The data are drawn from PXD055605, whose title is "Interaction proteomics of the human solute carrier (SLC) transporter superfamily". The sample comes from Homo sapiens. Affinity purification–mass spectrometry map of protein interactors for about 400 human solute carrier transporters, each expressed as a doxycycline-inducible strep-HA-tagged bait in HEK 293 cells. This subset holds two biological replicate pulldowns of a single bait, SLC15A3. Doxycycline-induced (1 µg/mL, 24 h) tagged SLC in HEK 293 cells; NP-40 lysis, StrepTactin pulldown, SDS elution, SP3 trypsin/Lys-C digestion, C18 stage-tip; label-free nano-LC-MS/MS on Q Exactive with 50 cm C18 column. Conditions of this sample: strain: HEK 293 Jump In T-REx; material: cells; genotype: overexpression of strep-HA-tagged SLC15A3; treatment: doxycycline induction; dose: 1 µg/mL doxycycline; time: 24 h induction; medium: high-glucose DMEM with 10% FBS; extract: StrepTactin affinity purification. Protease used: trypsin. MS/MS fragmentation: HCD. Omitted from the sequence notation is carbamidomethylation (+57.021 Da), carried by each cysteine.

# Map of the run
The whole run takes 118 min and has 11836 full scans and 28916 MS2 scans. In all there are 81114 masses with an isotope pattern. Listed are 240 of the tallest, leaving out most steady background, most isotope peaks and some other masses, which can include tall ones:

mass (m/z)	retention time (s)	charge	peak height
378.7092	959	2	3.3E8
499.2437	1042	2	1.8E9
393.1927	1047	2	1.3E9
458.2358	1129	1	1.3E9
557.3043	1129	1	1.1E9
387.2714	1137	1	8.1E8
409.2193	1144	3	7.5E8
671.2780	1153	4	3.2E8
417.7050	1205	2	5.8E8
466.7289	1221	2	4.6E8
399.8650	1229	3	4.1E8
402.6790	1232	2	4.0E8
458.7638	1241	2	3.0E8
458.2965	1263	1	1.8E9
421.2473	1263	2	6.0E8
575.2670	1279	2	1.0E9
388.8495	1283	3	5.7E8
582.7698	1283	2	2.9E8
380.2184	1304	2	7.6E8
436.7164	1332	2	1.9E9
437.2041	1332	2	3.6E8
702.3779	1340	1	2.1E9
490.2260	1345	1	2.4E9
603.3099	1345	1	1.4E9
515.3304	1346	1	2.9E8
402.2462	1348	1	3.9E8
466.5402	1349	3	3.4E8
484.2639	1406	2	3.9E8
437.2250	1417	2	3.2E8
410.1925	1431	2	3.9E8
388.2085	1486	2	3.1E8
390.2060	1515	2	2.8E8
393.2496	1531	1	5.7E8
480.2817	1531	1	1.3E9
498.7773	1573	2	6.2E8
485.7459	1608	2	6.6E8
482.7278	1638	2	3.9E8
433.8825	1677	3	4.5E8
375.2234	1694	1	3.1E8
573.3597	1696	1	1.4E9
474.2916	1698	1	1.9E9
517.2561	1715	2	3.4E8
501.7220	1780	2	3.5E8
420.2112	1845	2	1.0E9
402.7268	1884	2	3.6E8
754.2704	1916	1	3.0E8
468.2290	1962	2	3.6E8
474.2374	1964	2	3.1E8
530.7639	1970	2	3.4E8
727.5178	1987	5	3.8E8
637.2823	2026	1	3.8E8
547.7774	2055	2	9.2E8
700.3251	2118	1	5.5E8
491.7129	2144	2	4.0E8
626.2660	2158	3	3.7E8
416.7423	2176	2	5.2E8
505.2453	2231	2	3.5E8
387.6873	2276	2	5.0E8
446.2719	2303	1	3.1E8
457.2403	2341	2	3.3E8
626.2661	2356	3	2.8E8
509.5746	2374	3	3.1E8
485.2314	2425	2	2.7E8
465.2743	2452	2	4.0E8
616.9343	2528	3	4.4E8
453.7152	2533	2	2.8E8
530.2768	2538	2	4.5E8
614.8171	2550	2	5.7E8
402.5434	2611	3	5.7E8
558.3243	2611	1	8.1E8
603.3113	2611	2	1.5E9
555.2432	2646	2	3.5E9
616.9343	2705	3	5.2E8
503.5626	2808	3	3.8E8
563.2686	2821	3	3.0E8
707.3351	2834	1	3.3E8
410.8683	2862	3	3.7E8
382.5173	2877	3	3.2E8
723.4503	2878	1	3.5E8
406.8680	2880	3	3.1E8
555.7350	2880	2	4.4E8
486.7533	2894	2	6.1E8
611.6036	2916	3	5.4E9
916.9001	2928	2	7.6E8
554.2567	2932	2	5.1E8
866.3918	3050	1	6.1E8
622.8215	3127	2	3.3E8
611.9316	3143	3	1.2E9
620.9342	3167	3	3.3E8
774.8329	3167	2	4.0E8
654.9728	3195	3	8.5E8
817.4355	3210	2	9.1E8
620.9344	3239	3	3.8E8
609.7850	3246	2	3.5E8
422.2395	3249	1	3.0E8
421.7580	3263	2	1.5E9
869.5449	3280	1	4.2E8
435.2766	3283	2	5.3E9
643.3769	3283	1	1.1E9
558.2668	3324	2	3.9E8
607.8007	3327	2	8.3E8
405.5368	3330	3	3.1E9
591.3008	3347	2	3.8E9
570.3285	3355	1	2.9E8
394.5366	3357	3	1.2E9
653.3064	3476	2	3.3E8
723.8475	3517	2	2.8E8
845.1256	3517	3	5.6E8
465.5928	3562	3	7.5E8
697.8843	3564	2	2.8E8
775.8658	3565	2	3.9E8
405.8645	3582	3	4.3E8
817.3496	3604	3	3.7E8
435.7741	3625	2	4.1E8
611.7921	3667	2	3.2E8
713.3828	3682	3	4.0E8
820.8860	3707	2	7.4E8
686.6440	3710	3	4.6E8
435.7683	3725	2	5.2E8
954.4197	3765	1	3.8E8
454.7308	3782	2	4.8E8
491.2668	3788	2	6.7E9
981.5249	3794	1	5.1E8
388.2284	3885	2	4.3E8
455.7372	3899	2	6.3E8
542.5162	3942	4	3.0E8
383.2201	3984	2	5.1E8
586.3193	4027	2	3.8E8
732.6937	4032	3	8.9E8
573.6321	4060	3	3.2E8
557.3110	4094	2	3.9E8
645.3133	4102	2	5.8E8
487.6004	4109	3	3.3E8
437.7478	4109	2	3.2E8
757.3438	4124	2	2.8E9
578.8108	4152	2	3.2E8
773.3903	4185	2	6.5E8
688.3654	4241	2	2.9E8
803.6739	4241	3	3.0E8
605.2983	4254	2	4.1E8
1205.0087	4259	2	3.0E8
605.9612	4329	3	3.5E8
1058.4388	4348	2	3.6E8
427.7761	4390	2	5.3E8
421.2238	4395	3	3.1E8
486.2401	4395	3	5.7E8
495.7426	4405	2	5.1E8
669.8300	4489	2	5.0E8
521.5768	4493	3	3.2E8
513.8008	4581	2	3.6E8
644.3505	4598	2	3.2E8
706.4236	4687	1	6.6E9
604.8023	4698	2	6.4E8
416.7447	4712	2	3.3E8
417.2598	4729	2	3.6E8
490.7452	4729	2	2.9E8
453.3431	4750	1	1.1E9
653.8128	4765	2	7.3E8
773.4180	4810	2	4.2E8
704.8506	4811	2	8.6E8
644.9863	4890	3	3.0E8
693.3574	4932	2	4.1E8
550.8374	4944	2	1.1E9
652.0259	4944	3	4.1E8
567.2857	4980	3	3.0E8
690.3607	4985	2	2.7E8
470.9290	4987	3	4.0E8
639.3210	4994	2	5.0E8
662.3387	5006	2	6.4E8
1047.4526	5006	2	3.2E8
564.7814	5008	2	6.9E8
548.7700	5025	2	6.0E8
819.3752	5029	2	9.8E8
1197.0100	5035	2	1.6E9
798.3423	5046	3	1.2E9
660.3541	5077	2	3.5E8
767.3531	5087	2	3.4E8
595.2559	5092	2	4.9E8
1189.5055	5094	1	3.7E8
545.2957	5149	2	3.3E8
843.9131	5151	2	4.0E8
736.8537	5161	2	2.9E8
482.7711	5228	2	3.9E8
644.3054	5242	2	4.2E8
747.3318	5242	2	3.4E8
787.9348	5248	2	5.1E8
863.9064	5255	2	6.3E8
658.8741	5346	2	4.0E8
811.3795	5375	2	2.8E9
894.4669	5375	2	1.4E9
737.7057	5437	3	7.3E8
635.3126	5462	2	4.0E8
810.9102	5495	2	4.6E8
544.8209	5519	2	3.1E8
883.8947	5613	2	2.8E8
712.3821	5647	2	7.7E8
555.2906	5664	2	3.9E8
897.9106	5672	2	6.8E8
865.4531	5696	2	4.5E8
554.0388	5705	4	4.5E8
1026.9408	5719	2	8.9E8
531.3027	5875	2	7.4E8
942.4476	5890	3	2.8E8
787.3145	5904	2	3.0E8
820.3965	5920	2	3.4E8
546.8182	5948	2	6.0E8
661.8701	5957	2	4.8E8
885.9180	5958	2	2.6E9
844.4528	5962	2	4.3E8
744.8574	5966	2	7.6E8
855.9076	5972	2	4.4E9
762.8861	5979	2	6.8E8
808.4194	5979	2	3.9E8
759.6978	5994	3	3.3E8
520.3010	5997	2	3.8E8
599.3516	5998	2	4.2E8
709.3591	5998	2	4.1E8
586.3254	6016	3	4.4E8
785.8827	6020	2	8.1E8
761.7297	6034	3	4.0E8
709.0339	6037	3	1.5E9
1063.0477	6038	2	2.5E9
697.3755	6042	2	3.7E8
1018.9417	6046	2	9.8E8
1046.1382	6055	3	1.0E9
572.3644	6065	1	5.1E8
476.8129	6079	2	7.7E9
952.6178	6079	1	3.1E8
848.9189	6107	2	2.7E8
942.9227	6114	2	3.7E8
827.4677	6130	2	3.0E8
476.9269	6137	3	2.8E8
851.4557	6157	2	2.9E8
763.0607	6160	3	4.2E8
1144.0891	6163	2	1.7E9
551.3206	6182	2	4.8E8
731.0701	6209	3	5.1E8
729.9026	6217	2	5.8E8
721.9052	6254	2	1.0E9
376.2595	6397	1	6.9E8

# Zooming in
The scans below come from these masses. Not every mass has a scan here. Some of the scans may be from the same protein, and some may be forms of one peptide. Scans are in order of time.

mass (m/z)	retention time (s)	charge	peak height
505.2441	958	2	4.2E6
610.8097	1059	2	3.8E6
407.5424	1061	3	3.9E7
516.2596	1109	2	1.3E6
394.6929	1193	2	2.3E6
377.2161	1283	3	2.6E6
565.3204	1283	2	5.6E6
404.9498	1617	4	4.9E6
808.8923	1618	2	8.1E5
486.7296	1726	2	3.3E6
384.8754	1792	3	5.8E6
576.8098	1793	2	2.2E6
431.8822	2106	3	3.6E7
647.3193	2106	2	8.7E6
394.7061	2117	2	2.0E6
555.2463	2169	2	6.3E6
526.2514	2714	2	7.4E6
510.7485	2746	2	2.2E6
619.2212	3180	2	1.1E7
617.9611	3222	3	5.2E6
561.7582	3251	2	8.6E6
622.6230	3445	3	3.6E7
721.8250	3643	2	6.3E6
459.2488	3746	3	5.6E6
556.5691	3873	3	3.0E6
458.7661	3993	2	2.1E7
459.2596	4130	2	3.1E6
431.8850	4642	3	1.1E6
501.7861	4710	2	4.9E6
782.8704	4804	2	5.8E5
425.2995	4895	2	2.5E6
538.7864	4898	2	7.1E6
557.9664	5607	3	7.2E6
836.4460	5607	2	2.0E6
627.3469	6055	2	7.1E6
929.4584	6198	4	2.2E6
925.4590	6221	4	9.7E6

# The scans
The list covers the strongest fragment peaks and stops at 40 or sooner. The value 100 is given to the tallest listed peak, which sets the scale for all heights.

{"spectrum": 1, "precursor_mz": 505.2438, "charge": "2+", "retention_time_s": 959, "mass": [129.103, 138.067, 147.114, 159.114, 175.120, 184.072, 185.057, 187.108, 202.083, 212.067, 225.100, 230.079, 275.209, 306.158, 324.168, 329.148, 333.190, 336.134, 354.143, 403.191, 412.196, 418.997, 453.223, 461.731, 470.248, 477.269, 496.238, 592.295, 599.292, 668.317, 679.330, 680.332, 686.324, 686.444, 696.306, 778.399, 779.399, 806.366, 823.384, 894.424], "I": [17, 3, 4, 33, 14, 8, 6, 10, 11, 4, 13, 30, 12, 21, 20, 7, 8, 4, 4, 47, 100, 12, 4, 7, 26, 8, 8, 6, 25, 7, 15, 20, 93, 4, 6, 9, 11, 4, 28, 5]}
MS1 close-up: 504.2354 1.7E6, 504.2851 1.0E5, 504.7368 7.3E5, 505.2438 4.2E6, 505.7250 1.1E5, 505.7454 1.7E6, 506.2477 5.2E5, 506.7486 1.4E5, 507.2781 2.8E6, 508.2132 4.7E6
Peptide candidates:
#1 SVHSEHSAR (very strong)
Fragment ions:
a2	159.114
y1	175.120
b2	187.108
int(HS)	225.100
b3-H2O	306.158
b3	324.168
y3	333.190
int(HSE-H2O)	336.134
int(HSE)	354.143
y7-H2O^2	403.191
y7^2	412.196
y4-NH3	453.223
y8^2	461.731
y4	470.248
p-H2O^2	496.238
y5	599.292
y6-H2O	668.317
y6	686.324
y7	823.384

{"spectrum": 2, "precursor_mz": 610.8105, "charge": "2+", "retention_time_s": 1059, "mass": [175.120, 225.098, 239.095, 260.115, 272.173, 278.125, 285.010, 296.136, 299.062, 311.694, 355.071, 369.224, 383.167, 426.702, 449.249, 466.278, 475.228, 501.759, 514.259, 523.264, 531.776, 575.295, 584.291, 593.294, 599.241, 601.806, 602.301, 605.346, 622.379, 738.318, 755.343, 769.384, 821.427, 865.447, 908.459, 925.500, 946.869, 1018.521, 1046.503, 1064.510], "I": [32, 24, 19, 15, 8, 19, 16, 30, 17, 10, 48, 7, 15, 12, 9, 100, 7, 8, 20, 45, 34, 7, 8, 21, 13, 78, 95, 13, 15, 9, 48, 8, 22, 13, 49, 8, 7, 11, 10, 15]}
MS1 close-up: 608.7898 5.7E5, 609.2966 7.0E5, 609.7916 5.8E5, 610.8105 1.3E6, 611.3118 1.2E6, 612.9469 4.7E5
Peptide candidates:
#1 ASHSSERPPPR (very strong)
Fragment ions:
y1	175.120
int(SH)	225.098
y2	272.173
b3-H2O	278.125
b3	296.136
y5^2	311.694
y3	369.224
b4	383.167
b8^2	426.702
y4-NH3	449.249
y4	466.278
b9^2	475.228
y9-NH3^2	523.264
y9^2	531.776
y10^2	575.295
b6	599.241
p-H2O^2	601.806
p-NH3^2	602.301
y5	622.379
b7-NH3	738.318
b7	755.343
y7-NH3	821.427
y8-NH3	908.459
b10	1046.503

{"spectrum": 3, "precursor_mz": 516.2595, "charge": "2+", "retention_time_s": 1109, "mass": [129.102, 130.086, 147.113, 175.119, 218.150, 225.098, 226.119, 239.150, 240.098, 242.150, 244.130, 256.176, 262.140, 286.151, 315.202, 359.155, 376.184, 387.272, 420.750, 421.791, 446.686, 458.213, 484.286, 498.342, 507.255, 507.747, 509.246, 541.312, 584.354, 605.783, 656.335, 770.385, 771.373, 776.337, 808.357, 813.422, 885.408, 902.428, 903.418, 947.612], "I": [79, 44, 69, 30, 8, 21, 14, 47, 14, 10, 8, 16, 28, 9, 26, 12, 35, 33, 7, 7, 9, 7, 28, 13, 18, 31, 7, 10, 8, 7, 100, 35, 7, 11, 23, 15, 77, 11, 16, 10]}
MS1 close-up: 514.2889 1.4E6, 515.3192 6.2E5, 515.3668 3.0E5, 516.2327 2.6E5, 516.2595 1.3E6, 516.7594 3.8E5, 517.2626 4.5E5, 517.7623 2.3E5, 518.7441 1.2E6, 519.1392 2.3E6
Peptide candidates:
#1 VRVEGDNDK (very strong)
Fragment ions:
y1-H2O	129.102
y1-NH3	130.086
y1	147.113
b2-NH3	239.150
y2-H2O	244.130
b2	256.176
y2	262.140
y3-NH3	359.155
y3	376.184
y8-NH3^2	458.213
b4	484.286
p-H2O^2	507.255
p-NH3^2	507.747
b5	541.312
b6	656.335
b7	770.385
y7	776.337
b8	885.408

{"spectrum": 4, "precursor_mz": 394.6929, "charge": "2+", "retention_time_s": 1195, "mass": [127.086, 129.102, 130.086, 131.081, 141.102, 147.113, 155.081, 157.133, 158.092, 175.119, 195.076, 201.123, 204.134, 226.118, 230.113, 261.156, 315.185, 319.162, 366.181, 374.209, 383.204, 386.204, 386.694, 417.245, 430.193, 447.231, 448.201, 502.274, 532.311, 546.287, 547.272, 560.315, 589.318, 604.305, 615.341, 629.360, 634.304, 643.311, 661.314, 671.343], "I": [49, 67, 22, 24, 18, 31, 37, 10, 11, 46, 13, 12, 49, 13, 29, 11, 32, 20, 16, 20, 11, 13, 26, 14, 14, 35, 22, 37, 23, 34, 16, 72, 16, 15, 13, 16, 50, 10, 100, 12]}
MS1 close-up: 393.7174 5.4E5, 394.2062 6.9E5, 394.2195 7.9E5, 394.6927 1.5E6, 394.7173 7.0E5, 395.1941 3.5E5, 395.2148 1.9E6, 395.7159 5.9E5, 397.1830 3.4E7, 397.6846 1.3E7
Peptide candidates:
#1 GPSVEDGK (very strong)
Fragment ions:
a2	127.086
y1-H2O	129.102
y1-NH3	130.086
y1	147.113
b2	155.081
y2	204.134
y3	319.162
y7^2	366.181
y4-H2O	430.193
y4	448.201
y5	547.272
y6	634.304

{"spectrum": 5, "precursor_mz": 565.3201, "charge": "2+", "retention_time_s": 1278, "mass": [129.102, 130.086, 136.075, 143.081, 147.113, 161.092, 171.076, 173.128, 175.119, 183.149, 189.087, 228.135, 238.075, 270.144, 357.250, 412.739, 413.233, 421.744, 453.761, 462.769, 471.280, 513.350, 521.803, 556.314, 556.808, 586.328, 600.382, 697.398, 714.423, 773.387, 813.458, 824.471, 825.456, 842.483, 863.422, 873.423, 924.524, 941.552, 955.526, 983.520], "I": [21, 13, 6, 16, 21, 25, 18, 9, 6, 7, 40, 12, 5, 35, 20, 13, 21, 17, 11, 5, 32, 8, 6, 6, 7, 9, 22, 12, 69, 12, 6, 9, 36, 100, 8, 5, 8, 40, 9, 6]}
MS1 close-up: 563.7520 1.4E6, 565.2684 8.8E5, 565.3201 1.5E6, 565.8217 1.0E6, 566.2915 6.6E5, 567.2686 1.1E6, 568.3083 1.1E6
Peptide candidates:
#1 STVQNSRPIK (very strong)
Fragment ions:
y1-H2O	129.102
y1-NH3	130.086
y1	147.113
a2	161.092
b2-H2O	171.076
b2	189.087
int(VQ)	228.135
b3-H2O	270.144
y3	357.250
y7-H2O^2	412.739
y7-NH3^2	413.233
y7^2	421.744
y8-NH3^2	462.769
y8^2	471.280
y4	513.350
y9^2	521.803
p-H2O^2	556.314
p-NH3^2	556.808
y5	600.382
y6-NH3	697.398
y6	714.423
b7	773.387
y7-H2O	824.471
y7-NH3	825.456
y7	842.483
y8-NH3	924.524
y8	941.552
a9	955.526
b9	983.520

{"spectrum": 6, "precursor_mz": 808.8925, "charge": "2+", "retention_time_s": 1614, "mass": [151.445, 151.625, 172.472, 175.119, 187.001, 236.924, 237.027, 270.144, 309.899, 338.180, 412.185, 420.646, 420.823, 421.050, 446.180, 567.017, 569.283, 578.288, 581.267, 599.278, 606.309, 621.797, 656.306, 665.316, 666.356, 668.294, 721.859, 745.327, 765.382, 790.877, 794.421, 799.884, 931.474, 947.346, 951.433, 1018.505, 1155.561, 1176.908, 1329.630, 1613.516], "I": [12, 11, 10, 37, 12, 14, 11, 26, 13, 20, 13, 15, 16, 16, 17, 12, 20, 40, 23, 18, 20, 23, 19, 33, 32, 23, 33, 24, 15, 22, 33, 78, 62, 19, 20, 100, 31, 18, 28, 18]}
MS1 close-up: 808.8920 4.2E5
Peptide candidates:
#1 SSLSSHSHQSQIYR (very strong)
Fragment ions:
y1	175.119
b3-H2O	270.144
y2	338.180
b8^2	412.185
y9-H2O^2	569.283
y9^2	578.288
b6-H2O	581.267
b6	599.278
y10^2	621.797
y11-H2O^2	656.306
y11^2	665.316
y5	666.356
b7-H2O	668.294
y12^2	721.859
y13^2	765.382
y6	794.421
p-H2O^2	799.884
y7	931.474
b9	951.433
y8	1018.505
y9	1155.561
y11	1329.630

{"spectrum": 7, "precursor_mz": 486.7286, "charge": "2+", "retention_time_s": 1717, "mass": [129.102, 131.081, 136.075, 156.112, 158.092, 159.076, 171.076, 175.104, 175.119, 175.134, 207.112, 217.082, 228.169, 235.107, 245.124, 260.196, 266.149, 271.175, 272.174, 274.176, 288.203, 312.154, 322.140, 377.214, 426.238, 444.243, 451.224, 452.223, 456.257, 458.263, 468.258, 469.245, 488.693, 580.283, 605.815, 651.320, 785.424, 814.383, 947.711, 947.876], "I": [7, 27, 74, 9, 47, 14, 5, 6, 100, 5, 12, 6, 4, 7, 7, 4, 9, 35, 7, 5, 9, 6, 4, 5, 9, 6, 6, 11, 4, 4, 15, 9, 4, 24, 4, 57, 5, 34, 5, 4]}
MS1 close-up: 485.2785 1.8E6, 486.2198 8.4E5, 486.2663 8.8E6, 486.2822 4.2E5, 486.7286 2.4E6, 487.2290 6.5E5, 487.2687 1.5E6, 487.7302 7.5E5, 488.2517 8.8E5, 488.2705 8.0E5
Peptide candidates:
#1 SAYAQNYR (very strong)
Fragment ions:
a2	131.081
imm Y	136.075
y1-NH3	158.092
b2	159.076
y1	175.119
int(AY-CO)	207.112
int(AY)	235.107
b3	322.140
y3	452.223
y4	580.283
y5	651.320
y6	814.383

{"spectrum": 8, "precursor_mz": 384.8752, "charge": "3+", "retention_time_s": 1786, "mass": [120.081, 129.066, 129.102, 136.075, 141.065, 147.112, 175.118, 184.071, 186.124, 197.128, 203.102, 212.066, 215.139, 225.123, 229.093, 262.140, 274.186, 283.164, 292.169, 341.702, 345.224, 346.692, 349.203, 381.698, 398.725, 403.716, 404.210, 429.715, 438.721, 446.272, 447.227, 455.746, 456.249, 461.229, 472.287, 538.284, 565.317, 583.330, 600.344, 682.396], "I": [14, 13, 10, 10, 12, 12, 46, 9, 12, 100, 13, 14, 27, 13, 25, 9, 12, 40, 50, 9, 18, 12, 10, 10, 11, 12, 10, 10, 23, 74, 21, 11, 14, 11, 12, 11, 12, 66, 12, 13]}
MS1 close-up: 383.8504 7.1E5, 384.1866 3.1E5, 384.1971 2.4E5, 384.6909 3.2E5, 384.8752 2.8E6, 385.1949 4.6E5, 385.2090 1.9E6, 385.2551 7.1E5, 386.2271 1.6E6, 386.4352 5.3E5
Peptide candidates:
#1 ELNNVHTAVR (very strong)
Fragment ions:
y1	175.118
a2	215.139
b2-H2O	225.123
int(NN)	229.093
y2	274.186
y5-H2O^2	283.164
y5^2	292.169
y6^2	341.702
y3	345.224
y7^2	398.725
y4	446.272
y8^2	455.746
y5-H2O	565.317
y5	583.330
y6	682.396

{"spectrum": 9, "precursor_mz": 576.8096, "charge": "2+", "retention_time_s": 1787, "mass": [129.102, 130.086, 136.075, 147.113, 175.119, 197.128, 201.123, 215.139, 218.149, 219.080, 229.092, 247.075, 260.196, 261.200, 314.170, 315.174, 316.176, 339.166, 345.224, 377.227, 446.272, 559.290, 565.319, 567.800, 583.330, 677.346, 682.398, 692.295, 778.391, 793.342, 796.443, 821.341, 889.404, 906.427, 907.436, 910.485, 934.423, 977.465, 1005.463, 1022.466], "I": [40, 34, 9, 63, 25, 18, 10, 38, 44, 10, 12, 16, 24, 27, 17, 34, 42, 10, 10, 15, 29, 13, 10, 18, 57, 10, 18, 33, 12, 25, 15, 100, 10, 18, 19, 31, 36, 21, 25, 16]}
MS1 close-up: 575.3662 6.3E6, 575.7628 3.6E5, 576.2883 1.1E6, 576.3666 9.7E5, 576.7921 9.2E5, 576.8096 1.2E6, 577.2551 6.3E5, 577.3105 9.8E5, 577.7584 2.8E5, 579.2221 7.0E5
The same neutral mass as scan 8, at another charge and at about the same time. Recurring here: that scan's y1, y3, y4, y5 and y6.
Peptide candidates:
#1 ELNNVHTAVR (very strong)
Fragment ions:
y1	175.119
a2	215.139
b3-H2O	339.166
y3	345.224
y4	446.272
y5-H2O	565.319
p-H2O^2	567.800
y5	583.330
y6	682.398
y7	796.443
y8	910.485
Further peaks fit a co-eluting peptide: MDETDASSAVK/2 at m/z 577.26, with y1 147.113, b2 247.075, y7 677.346, y8 778.391, y9 907.436, y10 1022.466

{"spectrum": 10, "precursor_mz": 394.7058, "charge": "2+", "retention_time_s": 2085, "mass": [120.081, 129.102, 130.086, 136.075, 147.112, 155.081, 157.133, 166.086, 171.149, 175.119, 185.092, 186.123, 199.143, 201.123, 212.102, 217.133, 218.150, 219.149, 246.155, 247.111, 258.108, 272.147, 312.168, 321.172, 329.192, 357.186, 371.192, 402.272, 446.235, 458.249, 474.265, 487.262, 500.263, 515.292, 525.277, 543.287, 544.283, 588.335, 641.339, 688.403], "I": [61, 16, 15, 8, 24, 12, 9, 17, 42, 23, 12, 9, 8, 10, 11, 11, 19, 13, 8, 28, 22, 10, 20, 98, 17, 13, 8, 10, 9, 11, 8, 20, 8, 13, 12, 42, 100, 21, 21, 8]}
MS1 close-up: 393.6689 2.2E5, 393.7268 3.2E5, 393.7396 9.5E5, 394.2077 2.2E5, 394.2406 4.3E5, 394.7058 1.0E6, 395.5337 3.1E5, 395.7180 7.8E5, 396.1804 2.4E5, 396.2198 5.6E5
Peptide candidates:
#1 FPGGTPGR (very strong)
Fragment ions:
imm F	120.081
int(PG)	155.081
y1	175.119
int(PGG)	212.102
a2	217.133
y3-NH3	312.168
y7^2	321.172
y3	329.192
y5	487.262
y6	544.283
y7	641.339

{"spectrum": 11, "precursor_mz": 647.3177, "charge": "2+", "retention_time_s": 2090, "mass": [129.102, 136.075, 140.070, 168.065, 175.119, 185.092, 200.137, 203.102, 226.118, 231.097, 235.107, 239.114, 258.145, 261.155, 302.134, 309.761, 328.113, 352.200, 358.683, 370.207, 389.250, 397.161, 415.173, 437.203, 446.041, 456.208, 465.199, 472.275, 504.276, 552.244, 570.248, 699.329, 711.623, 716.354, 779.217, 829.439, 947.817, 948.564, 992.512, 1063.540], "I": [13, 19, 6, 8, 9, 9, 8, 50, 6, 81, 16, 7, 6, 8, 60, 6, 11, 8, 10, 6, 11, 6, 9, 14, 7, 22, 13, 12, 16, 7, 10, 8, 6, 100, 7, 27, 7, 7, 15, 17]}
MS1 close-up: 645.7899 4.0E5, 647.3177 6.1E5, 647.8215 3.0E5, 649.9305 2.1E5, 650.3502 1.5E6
Peptide candidates:
#1 TEAYLPDDKNK (very strong)
Fragment ions:
y1-H2O	129.102
imm Y	136.075
a2	203.102
b2	231.097
int(AY)	235.107
y2	261.155
b3	302.134
int(PDD)	328.113
y6^2	358.683
y3	389.250
a4	437.203
int(PDDK)	456.208
b4	465.199
y4	504.276
int(PDDKN)	570.248
y6-NH3	699.329
y6	716.354
y7	829.439
y8	992.512
y9	1063.540

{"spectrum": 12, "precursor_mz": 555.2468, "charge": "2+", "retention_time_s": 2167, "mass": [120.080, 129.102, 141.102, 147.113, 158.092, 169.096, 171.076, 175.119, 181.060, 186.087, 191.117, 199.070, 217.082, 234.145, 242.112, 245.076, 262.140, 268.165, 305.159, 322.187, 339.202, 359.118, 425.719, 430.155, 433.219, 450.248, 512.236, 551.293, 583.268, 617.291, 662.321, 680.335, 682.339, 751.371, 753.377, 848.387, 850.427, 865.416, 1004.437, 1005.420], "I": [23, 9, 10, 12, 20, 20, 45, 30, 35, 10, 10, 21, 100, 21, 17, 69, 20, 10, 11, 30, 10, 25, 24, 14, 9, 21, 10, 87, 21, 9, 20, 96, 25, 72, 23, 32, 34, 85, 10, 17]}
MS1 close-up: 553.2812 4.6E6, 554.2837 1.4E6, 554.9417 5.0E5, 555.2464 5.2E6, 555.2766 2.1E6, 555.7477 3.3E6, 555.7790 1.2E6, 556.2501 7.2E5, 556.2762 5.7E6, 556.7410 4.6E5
Peptide candidates:
#1 DENAETQFR (very strong)
Fragment ions:
imm F	120.080
y1-NH3	158.092
y1	175.119
int(NA)	186.087
a2	217.082
b2	245.076
y2-NH3	305.159
y2	322.187
b3	359.118
b4	430.155
y3	450.248
y4	551.293
y5-H2O	662.321
y5	680.335
y6	751.371
y7-NH3	848.387
y7	865.416

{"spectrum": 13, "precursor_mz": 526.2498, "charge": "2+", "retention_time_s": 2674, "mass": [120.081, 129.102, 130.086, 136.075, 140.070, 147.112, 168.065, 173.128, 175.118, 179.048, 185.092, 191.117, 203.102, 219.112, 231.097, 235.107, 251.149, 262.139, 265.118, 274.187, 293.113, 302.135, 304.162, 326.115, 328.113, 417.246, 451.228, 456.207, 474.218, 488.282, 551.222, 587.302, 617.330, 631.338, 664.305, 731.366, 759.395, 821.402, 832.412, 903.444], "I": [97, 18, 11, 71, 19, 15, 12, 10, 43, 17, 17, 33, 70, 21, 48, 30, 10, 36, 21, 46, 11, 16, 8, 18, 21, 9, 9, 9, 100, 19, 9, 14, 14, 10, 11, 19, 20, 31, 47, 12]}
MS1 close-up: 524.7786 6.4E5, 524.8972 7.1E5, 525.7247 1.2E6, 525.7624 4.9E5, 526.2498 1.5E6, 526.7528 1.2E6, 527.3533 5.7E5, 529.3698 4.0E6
Against scan 11, the neutral mass is about 242.14 Da lighter. Shared peaks include scan 11's b2 and b3. Moved by the same mass: scan 11's y3 to 147.112 (y1 here), y4 to 262.139 (y2 here), y6 to 474.218 (y4 here), y7 to 587.302 (y5 here), y9 to 821.402 (y7 here).
Peptide candidates:
#1 TEAYLPDDK (very strong)
Fragment ions:
y1-H2O	129.102
y1-NH3	130.086
imm Y	136.075
y1	147.112
a2	203.102
b2	231.097
y2	262.139
b3	302.135
int(PDD)	328.113
y4-H2O	456.207
y4	474.218
y5	587.302
y7	821.402

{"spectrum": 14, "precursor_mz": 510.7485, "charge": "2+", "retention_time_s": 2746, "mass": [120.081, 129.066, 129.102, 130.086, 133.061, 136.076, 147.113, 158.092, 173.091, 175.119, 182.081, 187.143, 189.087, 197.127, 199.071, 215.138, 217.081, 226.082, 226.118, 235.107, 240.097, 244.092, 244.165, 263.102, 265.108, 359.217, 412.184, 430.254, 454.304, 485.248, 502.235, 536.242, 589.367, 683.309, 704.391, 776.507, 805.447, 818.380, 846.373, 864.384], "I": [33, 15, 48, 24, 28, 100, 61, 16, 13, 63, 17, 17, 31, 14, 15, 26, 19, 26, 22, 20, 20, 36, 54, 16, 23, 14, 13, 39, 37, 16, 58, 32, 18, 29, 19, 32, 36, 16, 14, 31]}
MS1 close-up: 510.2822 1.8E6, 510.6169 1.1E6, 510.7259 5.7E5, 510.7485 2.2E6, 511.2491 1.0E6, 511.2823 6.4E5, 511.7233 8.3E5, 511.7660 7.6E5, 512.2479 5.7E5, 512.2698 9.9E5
Peptide candidates:
#1 RSYEFYR (strong)
Fragment ions:
imm F	120.081
imm Y	136.076
y1-NH3	158.092
y1	175.119
y3	485.248
p-NH3^2	502.235
b4	536.242
b5	683.309
a6	818.380
b6	846.373
y6	864.384

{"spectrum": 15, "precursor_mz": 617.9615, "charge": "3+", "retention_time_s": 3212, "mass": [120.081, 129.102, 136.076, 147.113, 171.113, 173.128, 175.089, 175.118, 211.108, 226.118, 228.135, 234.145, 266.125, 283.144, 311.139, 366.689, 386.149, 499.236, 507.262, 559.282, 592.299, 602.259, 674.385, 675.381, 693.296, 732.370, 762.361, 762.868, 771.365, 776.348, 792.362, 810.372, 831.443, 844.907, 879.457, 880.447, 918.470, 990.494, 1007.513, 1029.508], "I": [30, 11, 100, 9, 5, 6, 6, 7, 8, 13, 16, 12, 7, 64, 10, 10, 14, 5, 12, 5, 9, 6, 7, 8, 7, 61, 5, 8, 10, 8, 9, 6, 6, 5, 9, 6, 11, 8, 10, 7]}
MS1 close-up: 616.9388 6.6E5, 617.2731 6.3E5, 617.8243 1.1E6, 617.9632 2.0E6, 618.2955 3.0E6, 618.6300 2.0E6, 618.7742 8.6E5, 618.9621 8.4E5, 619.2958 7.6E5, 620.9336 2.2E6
Peptide candidates:
#1 YFETQHQSVPQCLSK (very strong)
Fragment ions:
imm F	120.081
y1-H2O	129.102
imm Y	136.076
y1	147.113
int(PQ)	226.118
y2	234.145
int(QH)	266.125
a2	283.144
b2	311.139
y6^2	366.689
int(PQC)	386.149
int(PQCL)	499.236
y4	507.262
y10^2	592.299
y6	732.370
y13-H2O^2	762.361
y13-H2O^2 M+1	762.868
y13^2	771.365
y7	831.443
y14^2	844.907
y8	918.470
y9-NH3	1029.508

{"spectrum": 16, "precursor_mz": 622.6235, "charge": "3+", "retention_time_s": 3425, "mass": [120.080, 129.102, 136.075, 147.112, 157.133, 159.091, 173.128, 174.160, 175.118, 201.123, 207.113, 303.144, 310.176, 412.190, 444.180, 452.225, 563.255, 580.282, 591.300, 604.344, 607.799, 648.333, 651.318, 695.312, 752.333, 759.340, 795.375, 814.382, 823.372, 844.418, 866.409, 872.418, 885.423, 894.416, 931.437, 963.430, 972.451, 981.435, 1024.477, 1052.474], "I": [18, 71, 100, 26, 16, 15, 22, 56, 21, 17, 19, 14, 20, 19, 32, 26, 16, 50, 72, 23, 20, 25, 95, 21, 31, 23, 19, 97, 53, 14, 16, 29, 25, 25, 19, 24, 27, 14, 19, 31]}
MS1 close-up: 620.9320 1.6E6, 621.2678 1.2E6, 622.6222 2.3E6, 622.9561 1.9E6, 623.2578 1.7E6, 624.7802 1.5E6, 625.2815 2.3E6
Compared with scan 7, the neutral mass is about 893.41 Da heavier. The peaks in common include scan 7's y1, y3, y5 and y6. Shifted by that mass: scan 7's b2 to 1052.474 (b10 here).
Peptide candidates:
#1 YRPYDGAASAYAQNYR (very strong)
Fragment ions:
imm Y	136.075
y1	175.118
b2-NH3	303.144
b7^2	412.190
y3	452.225
b4-NH3	563.255
b4	580.282
y5	651.318
b5	695.312
b6	752.333
a7	795.375
y6	814.382
b7	823.372
a8	866.409
y7	885.423
b8	894.416
b9-H2O	963.430
y8	972.451
b9	981.435
a10	1024.477
b10	1052.474

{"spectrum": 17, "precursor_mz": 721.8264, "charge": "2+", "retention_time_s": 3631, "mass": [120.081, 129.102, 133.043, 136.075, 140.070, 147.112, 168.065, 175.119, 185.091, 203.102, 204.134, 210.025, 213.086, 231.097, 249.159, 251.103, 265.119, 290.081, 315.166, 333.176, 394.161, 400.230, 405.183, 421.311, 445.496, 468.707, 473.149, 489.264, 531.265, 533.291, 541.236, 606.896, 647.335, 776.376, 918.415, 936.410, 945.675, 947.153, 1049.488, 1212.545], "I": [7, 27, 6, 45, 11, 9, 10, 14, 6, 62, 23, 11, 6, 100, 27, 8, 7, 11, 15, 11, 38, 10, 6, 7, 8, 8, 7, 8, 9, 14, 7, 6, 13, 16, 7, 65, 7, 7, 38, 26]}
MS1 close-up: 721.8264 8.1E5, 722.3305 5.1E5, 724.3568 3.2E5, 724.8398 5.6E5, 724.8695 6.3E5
Peptide candidates:
#1 TEYLCENSLEGK (very strong)
Fragment ions:
y1-H2O	129.102
imm C(cam)	133.043
imm Y	136.075
y1	147.112
a2	203.102
y2	204.134
b2-H2O	213.086
b2	231.097
int(CE)	290.081
y3-H2O	315.166
y3	333.176
b3	394.161
y8^2	468.707
y5	533.291
y6	647.335
y7	776.376
y8	936.410
y9	1049.488
y10	1212.545

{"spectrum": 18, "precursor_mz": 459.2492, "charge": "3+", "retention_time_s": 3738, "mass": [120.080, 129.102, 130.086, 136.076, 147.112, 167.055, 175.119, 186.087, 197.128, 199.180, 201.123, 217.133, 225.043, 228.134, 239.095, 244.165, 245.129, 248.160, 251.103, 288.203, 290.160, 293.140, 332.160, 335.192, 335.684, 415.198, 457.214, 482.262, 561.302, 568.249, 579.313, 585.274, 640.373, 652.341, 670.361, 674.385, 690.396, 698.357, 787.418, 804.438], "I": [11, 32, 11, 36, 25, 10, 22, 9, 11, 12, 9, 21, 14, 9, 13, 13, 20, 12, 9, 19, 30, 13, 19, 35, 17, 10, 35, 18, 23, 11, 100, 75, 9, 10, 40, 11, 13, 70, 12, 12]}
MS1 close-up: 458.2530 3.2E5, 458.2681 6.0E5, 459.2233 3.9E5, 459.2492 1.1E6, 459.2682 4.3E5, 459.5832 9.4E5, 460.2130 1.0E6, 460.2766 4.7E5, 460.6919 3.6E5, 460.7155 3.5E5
Peptide candidates:
#1 QRGDQLVPFSTK (very strong)
Fragment ions:
imm F	120.080
y1-H2O	129.102
y1-NH3	130.086
y1	147.112
int(VP)	197.128
int(PF-CO)	217.133
int(PF)	245.129
y2	248.160
y5^2	290.160
b5^2	293.140
int(PFS)	332.160
y3	335.192
b4	457.214
y4	482.262
y5-H2O	561.302
b5-NH3	568.249
y5	579.313
b5	585.274
a6	670.361
b6	698.357

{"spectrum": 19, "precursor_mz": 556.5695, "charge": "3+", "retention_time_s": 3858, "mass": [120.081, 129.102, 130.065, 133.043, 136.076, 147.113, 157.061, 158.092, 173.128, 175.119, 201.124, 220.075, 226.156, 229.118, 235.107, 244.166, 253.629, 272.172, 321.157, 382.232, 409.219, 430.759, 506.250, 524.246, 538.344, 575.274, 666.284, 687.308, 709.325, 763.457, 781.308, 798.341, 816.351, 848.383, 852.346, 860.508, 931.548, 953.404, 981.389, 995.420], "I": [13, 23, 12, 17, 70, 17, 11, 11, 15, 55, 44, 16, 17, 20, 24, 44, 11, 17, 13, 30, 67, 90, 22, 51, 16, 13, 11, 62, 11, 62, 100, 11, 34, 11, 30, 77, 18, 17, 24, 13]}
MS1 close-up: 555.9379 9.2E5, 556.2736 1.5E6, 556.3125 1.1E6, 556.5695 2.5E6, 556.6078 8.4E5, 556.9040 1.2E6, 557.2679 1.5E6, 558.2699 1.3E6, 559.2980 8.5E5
Peptide candidates:
#1 RYWCDAEYDAYR (very strong)
Fragment ions:
imm C(cam)	133.043
imm Y	136.076
y1-NH3	158.092
y1	175.119
int(AY)	235.107
b3^2	253.629
y2-NH3	321.157
y3	409.219
b3	506.250
y4	524.246
b4	666.284
y5	687.308
b5	781.308
y6-H2O	798.341
y6	816.351
b6	852.346
b7	981.389

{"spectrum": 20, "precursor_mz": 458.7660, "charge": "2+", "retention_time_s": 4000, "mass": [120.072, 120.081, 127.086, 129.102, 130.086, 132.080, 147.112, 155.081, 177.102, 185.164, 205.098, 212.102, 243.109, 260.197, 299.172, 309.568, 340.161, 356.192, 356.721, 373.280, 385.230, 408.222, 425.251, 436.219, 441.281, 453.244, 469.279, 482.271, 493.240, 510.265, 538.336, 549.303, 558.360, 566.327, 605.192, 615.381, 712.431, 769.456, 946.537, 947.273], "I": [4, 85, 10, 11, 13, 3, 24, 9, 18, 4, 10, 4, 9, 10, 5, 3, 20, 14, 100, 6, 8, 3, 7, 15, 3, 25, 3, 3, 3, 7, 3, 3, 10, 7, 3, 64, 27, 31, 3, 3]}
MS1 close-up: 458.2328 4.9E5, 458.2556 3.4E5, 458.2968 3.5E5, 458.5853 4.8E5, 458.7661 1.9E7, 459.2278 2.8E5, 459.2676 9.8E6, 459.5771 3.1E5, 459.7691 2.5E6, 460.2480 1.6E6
Peptide candidates:
#1 FGPGGQLIK (very strong)
Fragment ions:
imm F	120.081
int(GP-CO)	127.086
y1-H2O	129.102
y1-NH3	130.086
y1	147.112
int(GP)	155.081
a2	177.102
b2	205.098
int(GPG)	212.102
int(GGQ)	243.109
y2	260.197
int(GQL)	299.172
int(PGGQ)	340.161
int(GGQL)	356.192
y7^2	356.721
y3	373.280
y8^2	385.230
int(PGGQL)	453.244
y5	558.360
int(PGGQLI)	566.327
y6	615.381
y7	712.431
y8	769.456

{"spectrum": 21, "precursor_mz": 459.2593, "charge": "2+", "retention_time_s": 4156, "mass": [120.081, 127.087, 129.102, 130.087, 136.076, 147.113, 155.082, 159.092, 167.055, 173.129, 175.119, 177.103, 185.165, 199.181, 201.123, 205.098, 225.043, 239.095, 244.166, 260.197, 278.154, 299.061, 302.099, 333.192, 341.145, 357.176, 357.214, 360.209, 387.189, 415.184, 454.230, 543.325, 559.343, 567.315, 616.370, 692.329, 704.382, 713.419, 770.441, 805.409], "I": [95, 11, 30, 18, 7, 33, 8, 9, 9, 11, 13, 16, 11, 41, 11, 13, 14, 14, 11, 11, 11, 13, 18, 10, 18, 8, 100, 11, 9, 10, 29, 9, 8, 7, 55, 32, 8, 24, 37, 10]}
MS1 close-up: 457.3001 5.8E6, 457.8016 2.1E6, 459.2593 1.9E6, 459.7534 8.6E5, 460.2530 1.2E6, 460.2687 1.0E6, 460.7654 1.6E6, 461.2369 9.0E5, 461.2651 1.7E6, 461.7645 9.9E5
Relative to scan 20, the neutral mass is about 0.99 Da heavier. The peaks in common include that scan's b2, y1 and y2. Moved by the same mass, divided by the ion's charge: scan 20's y5 to 559.343, y6 to 616.370, y7 to 713.419, y7^2 to 357.214, y8 to 770.441.
Peptide candidates:
#1 FGPGGQ[+0.9840]LIK (strong)
Fragment ions:
imm F	120.081
int(GP-CO)	127.087
y1-H2O	129.102
y1-NH3	130.087
y1	147.113
int(GP)	155.082
a2	177.103
b2	205.098
y2	260.197
int(PGGQ[+0.9840])	341.145
int(GGQ[+0.9840]L)	357.176
y7^2	357.214
int(PGGQ[+0.9840]L)	454.230
y5	559.343
int(PGGQ[+0.9840]LI)	567.315
y6	616.370
y7	713.419
y8	770.441

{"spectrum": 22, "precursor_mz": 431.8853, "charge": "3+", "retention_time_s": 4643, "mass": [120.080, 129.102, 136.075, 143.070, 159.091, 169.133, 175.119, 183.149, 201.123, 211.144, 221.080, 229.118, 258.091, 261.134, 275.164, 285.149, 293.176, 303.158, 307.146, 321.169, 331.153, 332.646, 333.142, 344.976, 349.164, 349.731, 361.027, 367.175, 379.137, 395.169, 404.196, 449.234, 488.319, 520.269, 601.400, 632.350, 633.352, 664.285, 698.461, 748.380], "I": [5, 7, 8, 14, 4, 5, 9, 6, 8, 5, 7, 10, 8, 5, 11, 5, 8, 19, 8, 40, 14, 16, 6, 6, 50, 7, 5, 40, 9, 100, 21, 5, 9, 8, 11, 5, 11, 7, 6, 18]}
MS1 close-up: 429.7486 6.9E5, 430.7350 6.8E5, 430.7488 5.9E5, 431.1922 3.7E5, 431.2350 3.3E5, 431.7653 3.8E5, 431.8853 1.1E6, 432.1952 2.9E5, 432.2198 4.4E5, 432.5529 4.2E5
Peptide candidates:
#1 PQWHDLLPCK (very weak)
Fragment ions:
y1-H2O	129.102
imm W	159.091
y2	307.146
b5^2	332.646
b3-NH3	395.169
y3	404.196
b5	664.285

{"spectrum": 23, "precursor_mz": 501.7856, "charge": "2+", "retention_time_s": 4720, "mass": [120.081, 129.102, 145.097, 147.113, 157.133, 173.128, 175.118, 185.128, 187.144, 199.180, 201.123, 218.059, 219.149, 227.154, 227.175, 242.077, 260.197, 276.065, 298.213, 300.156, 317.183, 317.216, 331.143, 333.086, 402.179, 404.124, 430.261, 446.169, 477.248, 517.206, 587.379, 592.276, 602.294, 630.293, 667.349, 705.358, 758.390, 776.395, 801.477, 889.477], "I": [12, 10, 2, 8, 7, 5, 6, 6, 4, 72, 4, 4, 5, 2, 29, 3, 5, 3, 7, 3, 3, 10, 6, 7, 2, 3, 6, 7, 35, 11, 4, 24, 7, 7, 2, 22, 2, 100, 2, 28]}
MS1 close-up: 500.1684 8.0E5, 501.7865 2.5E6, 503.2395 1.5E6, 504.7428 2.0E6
Peptide candidates:
#1 ILALDCGLK (very strong)
Fragment ions:
y1-H2O	129.102
y1	147.113
int(LA-CO)	157.133
int(LA)	185.128
a2	199.180
int(CG)	218.059
b2	227.175
y2	260.197
int(DC)	276.065
b3	298.213
int(ALD)	300.156
y3	317.216
int(CGL)	331.143
int(DCG)	333.086
int(LDCG)	446.169
y4	477.248
y5	592.276
y6	705.358
y7-H2O	758.390
y7	776.395
y8	889.477

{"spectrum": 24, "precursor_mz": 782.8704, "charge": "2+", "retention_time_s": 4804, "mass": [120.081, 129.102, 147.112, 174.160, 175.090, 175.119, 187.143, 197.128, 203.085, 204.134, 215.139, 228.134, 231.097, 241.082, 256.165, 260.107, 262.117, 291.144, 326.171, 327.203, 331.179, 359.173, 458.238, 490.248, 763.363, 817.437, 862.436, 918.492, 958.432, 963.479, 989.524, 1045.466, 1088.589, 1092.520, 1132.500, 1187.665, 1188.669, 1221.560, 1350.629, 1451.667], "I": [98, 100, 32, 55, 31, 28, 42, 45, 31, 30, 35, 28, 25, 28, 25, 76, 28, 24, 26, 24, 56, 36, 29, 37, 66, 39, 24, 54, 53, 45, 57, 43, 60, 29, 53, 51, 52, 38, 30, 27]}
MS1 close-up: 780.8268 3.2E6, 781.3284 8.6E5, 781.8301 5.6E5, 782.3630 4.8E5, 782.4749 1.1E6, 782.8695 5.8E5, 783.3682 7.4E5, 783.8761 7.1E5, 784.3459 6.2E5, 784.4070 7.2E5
Peptide candidates:
#1 LTEEETVCLDLDK (very strong)
Fragment ions:
y1-H2O	129.102
y1	147.112
a2	187.143
b2-H2O	197.128
b2	215.139
b3-H2O	326.171
y4	490.248
y6	763.363
y7	862.436
y8	963.479
y9	1092.520
y10	1221.560
y12	1451.667

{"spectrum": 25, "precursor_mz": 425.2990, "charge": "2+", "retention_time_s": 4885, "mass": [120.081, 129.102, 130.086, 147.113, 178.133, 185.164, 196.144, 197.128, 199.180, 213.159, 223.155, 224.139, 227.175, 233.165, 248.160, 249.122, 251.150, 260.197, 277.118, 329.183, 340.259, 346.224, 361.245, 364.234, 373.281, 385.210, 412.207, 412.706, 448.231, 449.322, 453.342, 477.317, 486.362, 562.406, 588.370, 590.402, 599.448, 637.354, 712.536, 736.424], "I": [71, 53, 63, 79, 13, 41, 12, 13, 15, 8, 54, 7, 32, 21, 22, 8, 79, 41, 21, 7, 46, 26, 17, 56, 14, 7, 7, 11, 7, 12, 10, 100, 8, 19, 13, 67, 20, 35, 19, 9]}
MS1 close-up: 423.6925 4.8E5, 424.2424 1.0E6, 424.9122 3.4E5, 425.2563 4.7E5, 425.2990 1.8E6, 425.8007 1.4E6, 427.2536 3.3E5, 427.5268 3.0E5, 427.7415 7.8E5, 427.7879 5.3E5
Peptide candidates:
#1 HLILLIK (very strong)
Fragment ions:
y1-H2O	129.102
y1-NH3	130.086
y1	147.113
int(LI-CO)	199.180
a2	223.155
int(LI)	227.175
b2	251.150
y2	260.197
int(LIL)	340.259
b3-H2O	346.224
b3	364.234
y3	373.281
a4	449.322
int(LILL)	453.342
b4	477.317
y4	486.362
a5	562.406
b5	590.402
y5	599.448
y6	712.536

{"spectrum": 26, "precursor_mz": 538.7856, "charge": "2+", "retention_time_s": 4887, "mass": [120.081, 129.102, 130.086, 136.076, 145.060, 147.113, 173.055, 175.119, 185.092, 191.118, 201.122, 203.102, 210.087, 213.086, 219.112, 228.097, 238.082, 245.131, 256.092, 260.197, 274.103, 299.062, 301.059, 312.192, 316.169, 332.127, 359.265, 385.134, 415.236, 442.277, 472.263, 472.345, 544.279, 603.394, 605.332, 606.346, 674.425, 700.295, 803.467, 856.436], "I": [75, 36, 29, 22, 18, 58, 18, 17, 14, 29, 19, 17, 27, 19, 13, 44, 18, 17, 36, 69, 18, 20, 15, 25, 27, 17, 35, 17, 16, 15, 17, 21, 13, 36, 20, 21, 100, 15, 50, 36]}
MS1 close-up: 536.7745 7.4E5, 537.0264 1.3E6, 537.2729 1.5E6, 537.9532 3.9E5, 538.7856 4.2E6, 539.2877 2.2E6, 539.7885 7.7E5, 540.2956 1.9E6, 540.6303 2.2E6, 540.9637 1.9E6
Peptide candidates:
#1 DGTEAMLVLK (very strong)
Fragment ions:
y1-H2O	129.102
y1-NH3	130.086
a2	145.060
y1	147.113
b2	173.055
int(ML)	245.131
b3-H2O	256.092
y2	260.197
b3	274.103
int(AML)	316.169
int(EAM)	332.127
y3	359.265
b4-H2O	385.134
int(AMLV)	415.236
y9-H2O^2	472.263
y4	472.345
y5	603.394
y6	674.425
b7-H2O	700.295
y7	803.467

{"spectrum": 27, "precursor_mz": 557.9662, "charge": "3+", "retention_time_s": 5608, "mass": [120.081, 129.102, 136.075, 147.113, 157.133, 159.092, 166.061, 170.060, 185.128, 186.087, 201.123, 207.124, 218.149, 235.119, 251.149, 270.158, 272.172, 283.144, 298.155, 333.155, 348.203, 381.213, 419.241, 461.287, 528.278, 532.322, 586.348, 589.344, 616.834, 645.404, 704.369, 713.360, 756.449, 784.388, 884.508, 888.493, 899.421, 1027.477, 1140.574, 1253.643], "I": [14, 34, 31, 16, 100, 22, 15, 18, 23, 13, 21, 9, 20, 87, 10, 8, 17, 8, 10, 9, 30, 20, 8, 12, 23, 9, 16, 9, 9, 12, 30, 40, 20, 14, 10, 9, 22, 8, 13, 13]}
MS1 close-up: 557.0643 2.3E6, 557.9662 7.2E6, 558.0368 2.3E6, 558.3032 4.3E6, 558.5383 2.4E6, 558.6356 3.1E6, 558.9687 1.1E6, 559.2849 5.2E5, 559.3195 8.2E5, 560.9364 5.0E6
Peptide candidates:
#1 ALPHLIQDAGQFYAK (very strong)
Fragment ions:
imm F	120.081
y1-H2O	129.102
imm Y	136.075
y1	147.113
a2	157.133
b2	185.128
int(GQ)	186.087
y2-NH3	201.123
int(PH-CO)	207.124
y2	218.149
int(PH)	235.119
int(HL)	251.149
int(GQF)	333.155
int(LPH)	348.203
y3	381.213
b4	419.241
int(LPHL)	461.287
y4	528.278
b5	532.322
int(PHLIQ)	589.344
b6	645.404
int(PHLIQD)	704.369
y6	713.360
b7-NH3	756.449
y7	784.388
b8	888.493
y8	899.421
y9	1027.477
y10	1140.574
y11	1253.643

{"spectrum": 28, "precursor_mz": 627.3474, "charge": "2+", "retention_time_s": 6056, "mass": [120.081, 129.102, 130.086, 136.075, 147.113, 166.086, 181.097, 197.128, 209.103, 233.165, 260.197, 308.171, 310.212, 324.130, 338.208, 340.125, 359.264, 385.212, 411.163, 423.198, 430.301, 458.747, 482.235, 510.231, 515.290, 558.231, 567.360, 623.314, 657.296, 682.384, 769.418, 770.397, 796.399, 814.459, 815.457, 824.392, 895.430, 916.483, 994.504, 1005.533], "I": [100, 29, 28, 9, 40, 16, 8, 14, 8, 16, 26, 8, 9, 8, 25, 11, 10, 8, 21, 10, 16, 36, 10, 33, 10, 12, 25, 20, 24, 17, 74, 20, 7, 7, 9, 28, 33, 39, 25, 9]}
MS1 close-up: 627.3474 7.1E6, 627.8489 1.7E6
Peptide candidates:
#1 [-17.0265]-QLLFSDHAVLK (very strong)
Fragment ions:
imm F	120.081
y1-H2O	129.102
y1-NH3	130.086
y1	147.113
a2	197.128
int(HA)	209.103
y2	260.197
int(HAV)	308.171
a3	310.212
int(DHA)	324.130
b3	338.208
int(SDH)	340.125
y3	359.264
y7^2	385.212
int(SDHA)	411.163
int(DHAV)	423.198
y4	430.301
y8^2	458.747
y9^2	515.290
y5	567.360
y6	682.384
y7	769.418
a7	796.399
b7	824.392
b8	895.430
y8	916.483
b9	994.504

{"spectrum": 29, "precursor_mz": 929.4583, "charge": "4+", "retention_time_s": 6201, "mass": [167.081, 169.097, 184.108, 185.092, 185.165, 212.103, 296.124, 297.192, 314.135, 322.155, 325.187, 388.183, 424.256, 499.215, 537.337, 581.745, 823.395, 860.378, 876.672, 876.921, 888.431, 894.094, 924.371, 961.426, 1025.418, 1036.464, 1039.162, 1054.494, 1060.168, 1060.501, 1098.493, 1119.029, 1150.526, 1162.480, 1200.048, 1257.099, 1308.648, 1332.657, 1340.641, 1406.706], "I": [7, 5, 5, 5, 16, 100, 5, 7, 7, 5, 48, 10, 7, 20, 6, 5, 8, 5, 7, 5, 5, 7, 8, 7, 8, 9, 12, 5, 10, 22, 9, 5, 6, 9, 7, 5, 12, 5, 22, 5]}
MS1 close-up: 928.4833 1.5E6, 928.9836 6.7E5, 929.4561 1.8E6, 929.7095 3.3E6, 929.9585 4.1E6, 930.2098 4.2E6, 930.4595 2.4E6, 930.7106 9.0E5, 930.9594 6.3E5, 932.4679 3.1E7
Peptide candidates:
#1 VIPNLPSEGQPALVEVHSMEALLQHTSEQEEM[+15.9949]R (strong)
Fragment ions:
a2	185.165
int(PSE-H2O)	296.124
int(PSE)	314.135
y2	322.155
int(IPN)	325.187
b4	424.256
int(PSEGQ)	499.215
b5	537.337
y9^2	581.745
y7-CH4SO	860.378
y23^3	894.094
y7	924.371
y8-CH4SO	961.426
y8	1025.418
y17^2	1036.464
y28^3	1060.168
y28^3 M+1	1060.501
y19^2	1150.526
y9	1162.480
y20^2	1200.048
y23-CH4SO^2	1308.648
y23^2	1340.641

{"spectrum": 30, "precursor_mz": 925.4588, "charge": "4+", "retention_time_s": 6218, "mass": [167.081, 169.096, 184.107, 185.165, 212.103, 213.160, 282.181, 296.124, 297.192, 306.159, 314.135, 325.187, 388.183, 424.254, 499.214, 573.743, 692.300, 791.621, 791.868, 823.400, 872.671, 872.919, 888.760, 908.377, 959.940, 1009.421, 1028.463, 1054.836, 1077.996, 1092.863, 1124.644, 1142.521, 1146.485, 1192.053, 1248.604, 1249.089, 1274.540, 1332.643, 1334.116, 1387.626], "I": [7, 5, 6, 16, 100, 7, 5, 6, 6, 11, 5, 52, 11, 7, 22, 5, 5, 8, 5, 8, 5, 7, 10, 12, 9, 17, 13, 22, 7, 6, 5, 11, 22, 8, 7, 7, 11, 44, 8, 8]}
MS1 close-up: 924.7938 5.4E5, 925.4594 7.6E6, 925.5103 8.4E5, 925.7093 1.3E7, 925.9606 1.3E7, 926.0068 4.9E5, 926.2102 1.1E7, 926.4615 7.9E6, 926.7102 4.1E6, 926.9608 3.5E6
Relative to scan 29, this peptide measures about 16.00 Da lighter. Shared peaks include that scan's b4. Moved by the same mass, divided by the ion's charge: scan 29's y2 to 306.159, y7 to 908.377, y8 to 1009.421, y9 to 1146.485, y9^2 to 573.743.
Peptide candidates:
#1 VIPNLPSEGQPALVEVHSMEALLQHTSEQEEMR (very strong)
Fragment ions:
int(PA)	169.096
int(PN-CO)	184.107
a2	185.165
int(PN)	212.103
b2	213.160
int(PAL)	282.181
int(PSE-H2O)	296.124
y2	306.159
int(PSE)	314.135
int(IPN)	325.187
b4	424.254
int(PSEGQ)	499.214
y9^2	573.743
y5	692.300
y23^3	888.760
y7	908.377
y16^2	959.940
y8	1009.421
y17^2	1028.463
y28^3	1054.836
y18^2	1077.996
y19^2	1142.521
y9	1146.485
y20^2	1192.053
y21^2	1248.604
y10	1274.540
y23^2	1332.643
y11	1387.626

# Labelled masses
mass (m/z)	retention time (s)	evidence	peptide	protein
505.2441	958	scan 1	SVHSEHSAR	SEC16A
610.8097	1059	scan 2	ASHSSERPPPR	SEC16A
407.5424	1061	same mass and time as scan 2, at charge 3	ASHSSERPPPR	SEC16A
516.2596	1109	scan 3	VRVEGDNDK	FXR2
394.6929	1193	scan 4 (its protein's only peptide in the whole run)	GPSVEDGK	NRSN2 (rests on one peptide)
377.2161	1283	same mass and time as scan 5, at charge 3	STVQNSRPIK	DNAJC1
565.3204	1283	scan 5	STVQNSRPIK	DNAJC1
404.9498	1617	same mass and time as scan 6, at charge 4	SSLSSHSHQSQIYR	SEC16A
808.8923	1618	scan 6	SSLSSHSHQSQIYR	SEC16A
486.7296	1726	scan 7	SAYAQNYR	SEC16A
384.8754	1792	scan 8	ELNNVHTAVR	VEZT
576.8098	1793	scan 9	ELNNVHTAVR	VEZT
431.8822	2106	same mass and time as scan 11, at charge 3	TEAYLPDDKNK	SEC16A
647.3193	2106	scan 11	TEAYLPDDKNK	SEC16A
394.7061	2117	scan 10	FPGGTPGR	DNAJC1
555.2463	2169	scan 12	DENAETQFR	DNAJC1
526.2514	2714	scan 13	TEAYLPDDK	SEC16A
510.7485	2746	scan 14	RSYEFYR	VEZT
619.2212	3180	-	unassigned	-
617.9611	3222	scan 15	YFETQHQSVPQCLSK	VEZT
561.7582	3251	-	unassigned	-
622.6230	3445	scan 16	YRPYDGAASAYAQNYR	SEC16A
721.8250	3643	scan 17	TEYLCENSLEGK	VEZT
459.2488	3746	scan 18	QRGDQLVPFSTK	TMEM43
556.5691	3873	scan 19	RYWCDAEYDAYR	SEC16A
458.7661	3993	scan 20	FGPGGQLIK	SEC16A
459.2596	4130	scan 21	FGPGGQ[+0.9840]LIK	SEC16A
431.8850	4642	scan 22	PQWHDLLPCK (only a guess)	DNAJC1, if the peptide is right
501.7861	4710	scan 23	ILALDCGLK	CAD
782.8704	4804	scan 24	LTEEETVCLDLDK	DSP
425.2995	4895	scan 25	HLILLIK	UBR4
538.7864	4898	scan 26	DGTEAMLVLK	PIGU
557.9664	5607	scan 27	ALPHLIQDAGQFYAK	DNAJC1
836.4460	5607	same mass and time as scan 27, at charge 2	ALPHLIQDAGQFYAK	DNAJC1
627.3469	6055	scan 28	[-17.0265]-QLLFSDHAVLK	VEZT
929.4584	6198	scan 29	VIPNLPSEGQPALVEVHSMEALLQHTSEQEEM[+15.9949]R	SEC16A
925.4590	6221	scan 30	VIPNLPSEGQPALVEVHSMEALLQHTSEQEEMR	SEC16A

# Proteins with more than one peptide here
- Scans 1, 2, 6, 7, 11, 13, 16, 19, 20, 21, 29 and 30: 10 peptides of Protein transport protein Sec16A (SEC16A, O15027). These scans cover residues 1199-1214, 1225-1235, 1290-1301, 1347-1355, 1368-1381, 1454-1495 and 2119-2129 of its 2357 residues.
- Scans 5, 10, 12 and 27: 4 peptides of DnaJ homolog subfamily C member 1 (DNAJC1, Q96KC8). These scans cover residues 99-107, 237-251, 345-352 and 392-401 of its 554 residues. Scan 22 may belong here too.
- Scans 8, 9, 14, 15, 17 and 28: 5 peptides of Vezatin (VEZT, Q9HBM0). These scans cover residues 394-415, 422-431, 604-614 and 661-672 of its 779 residues.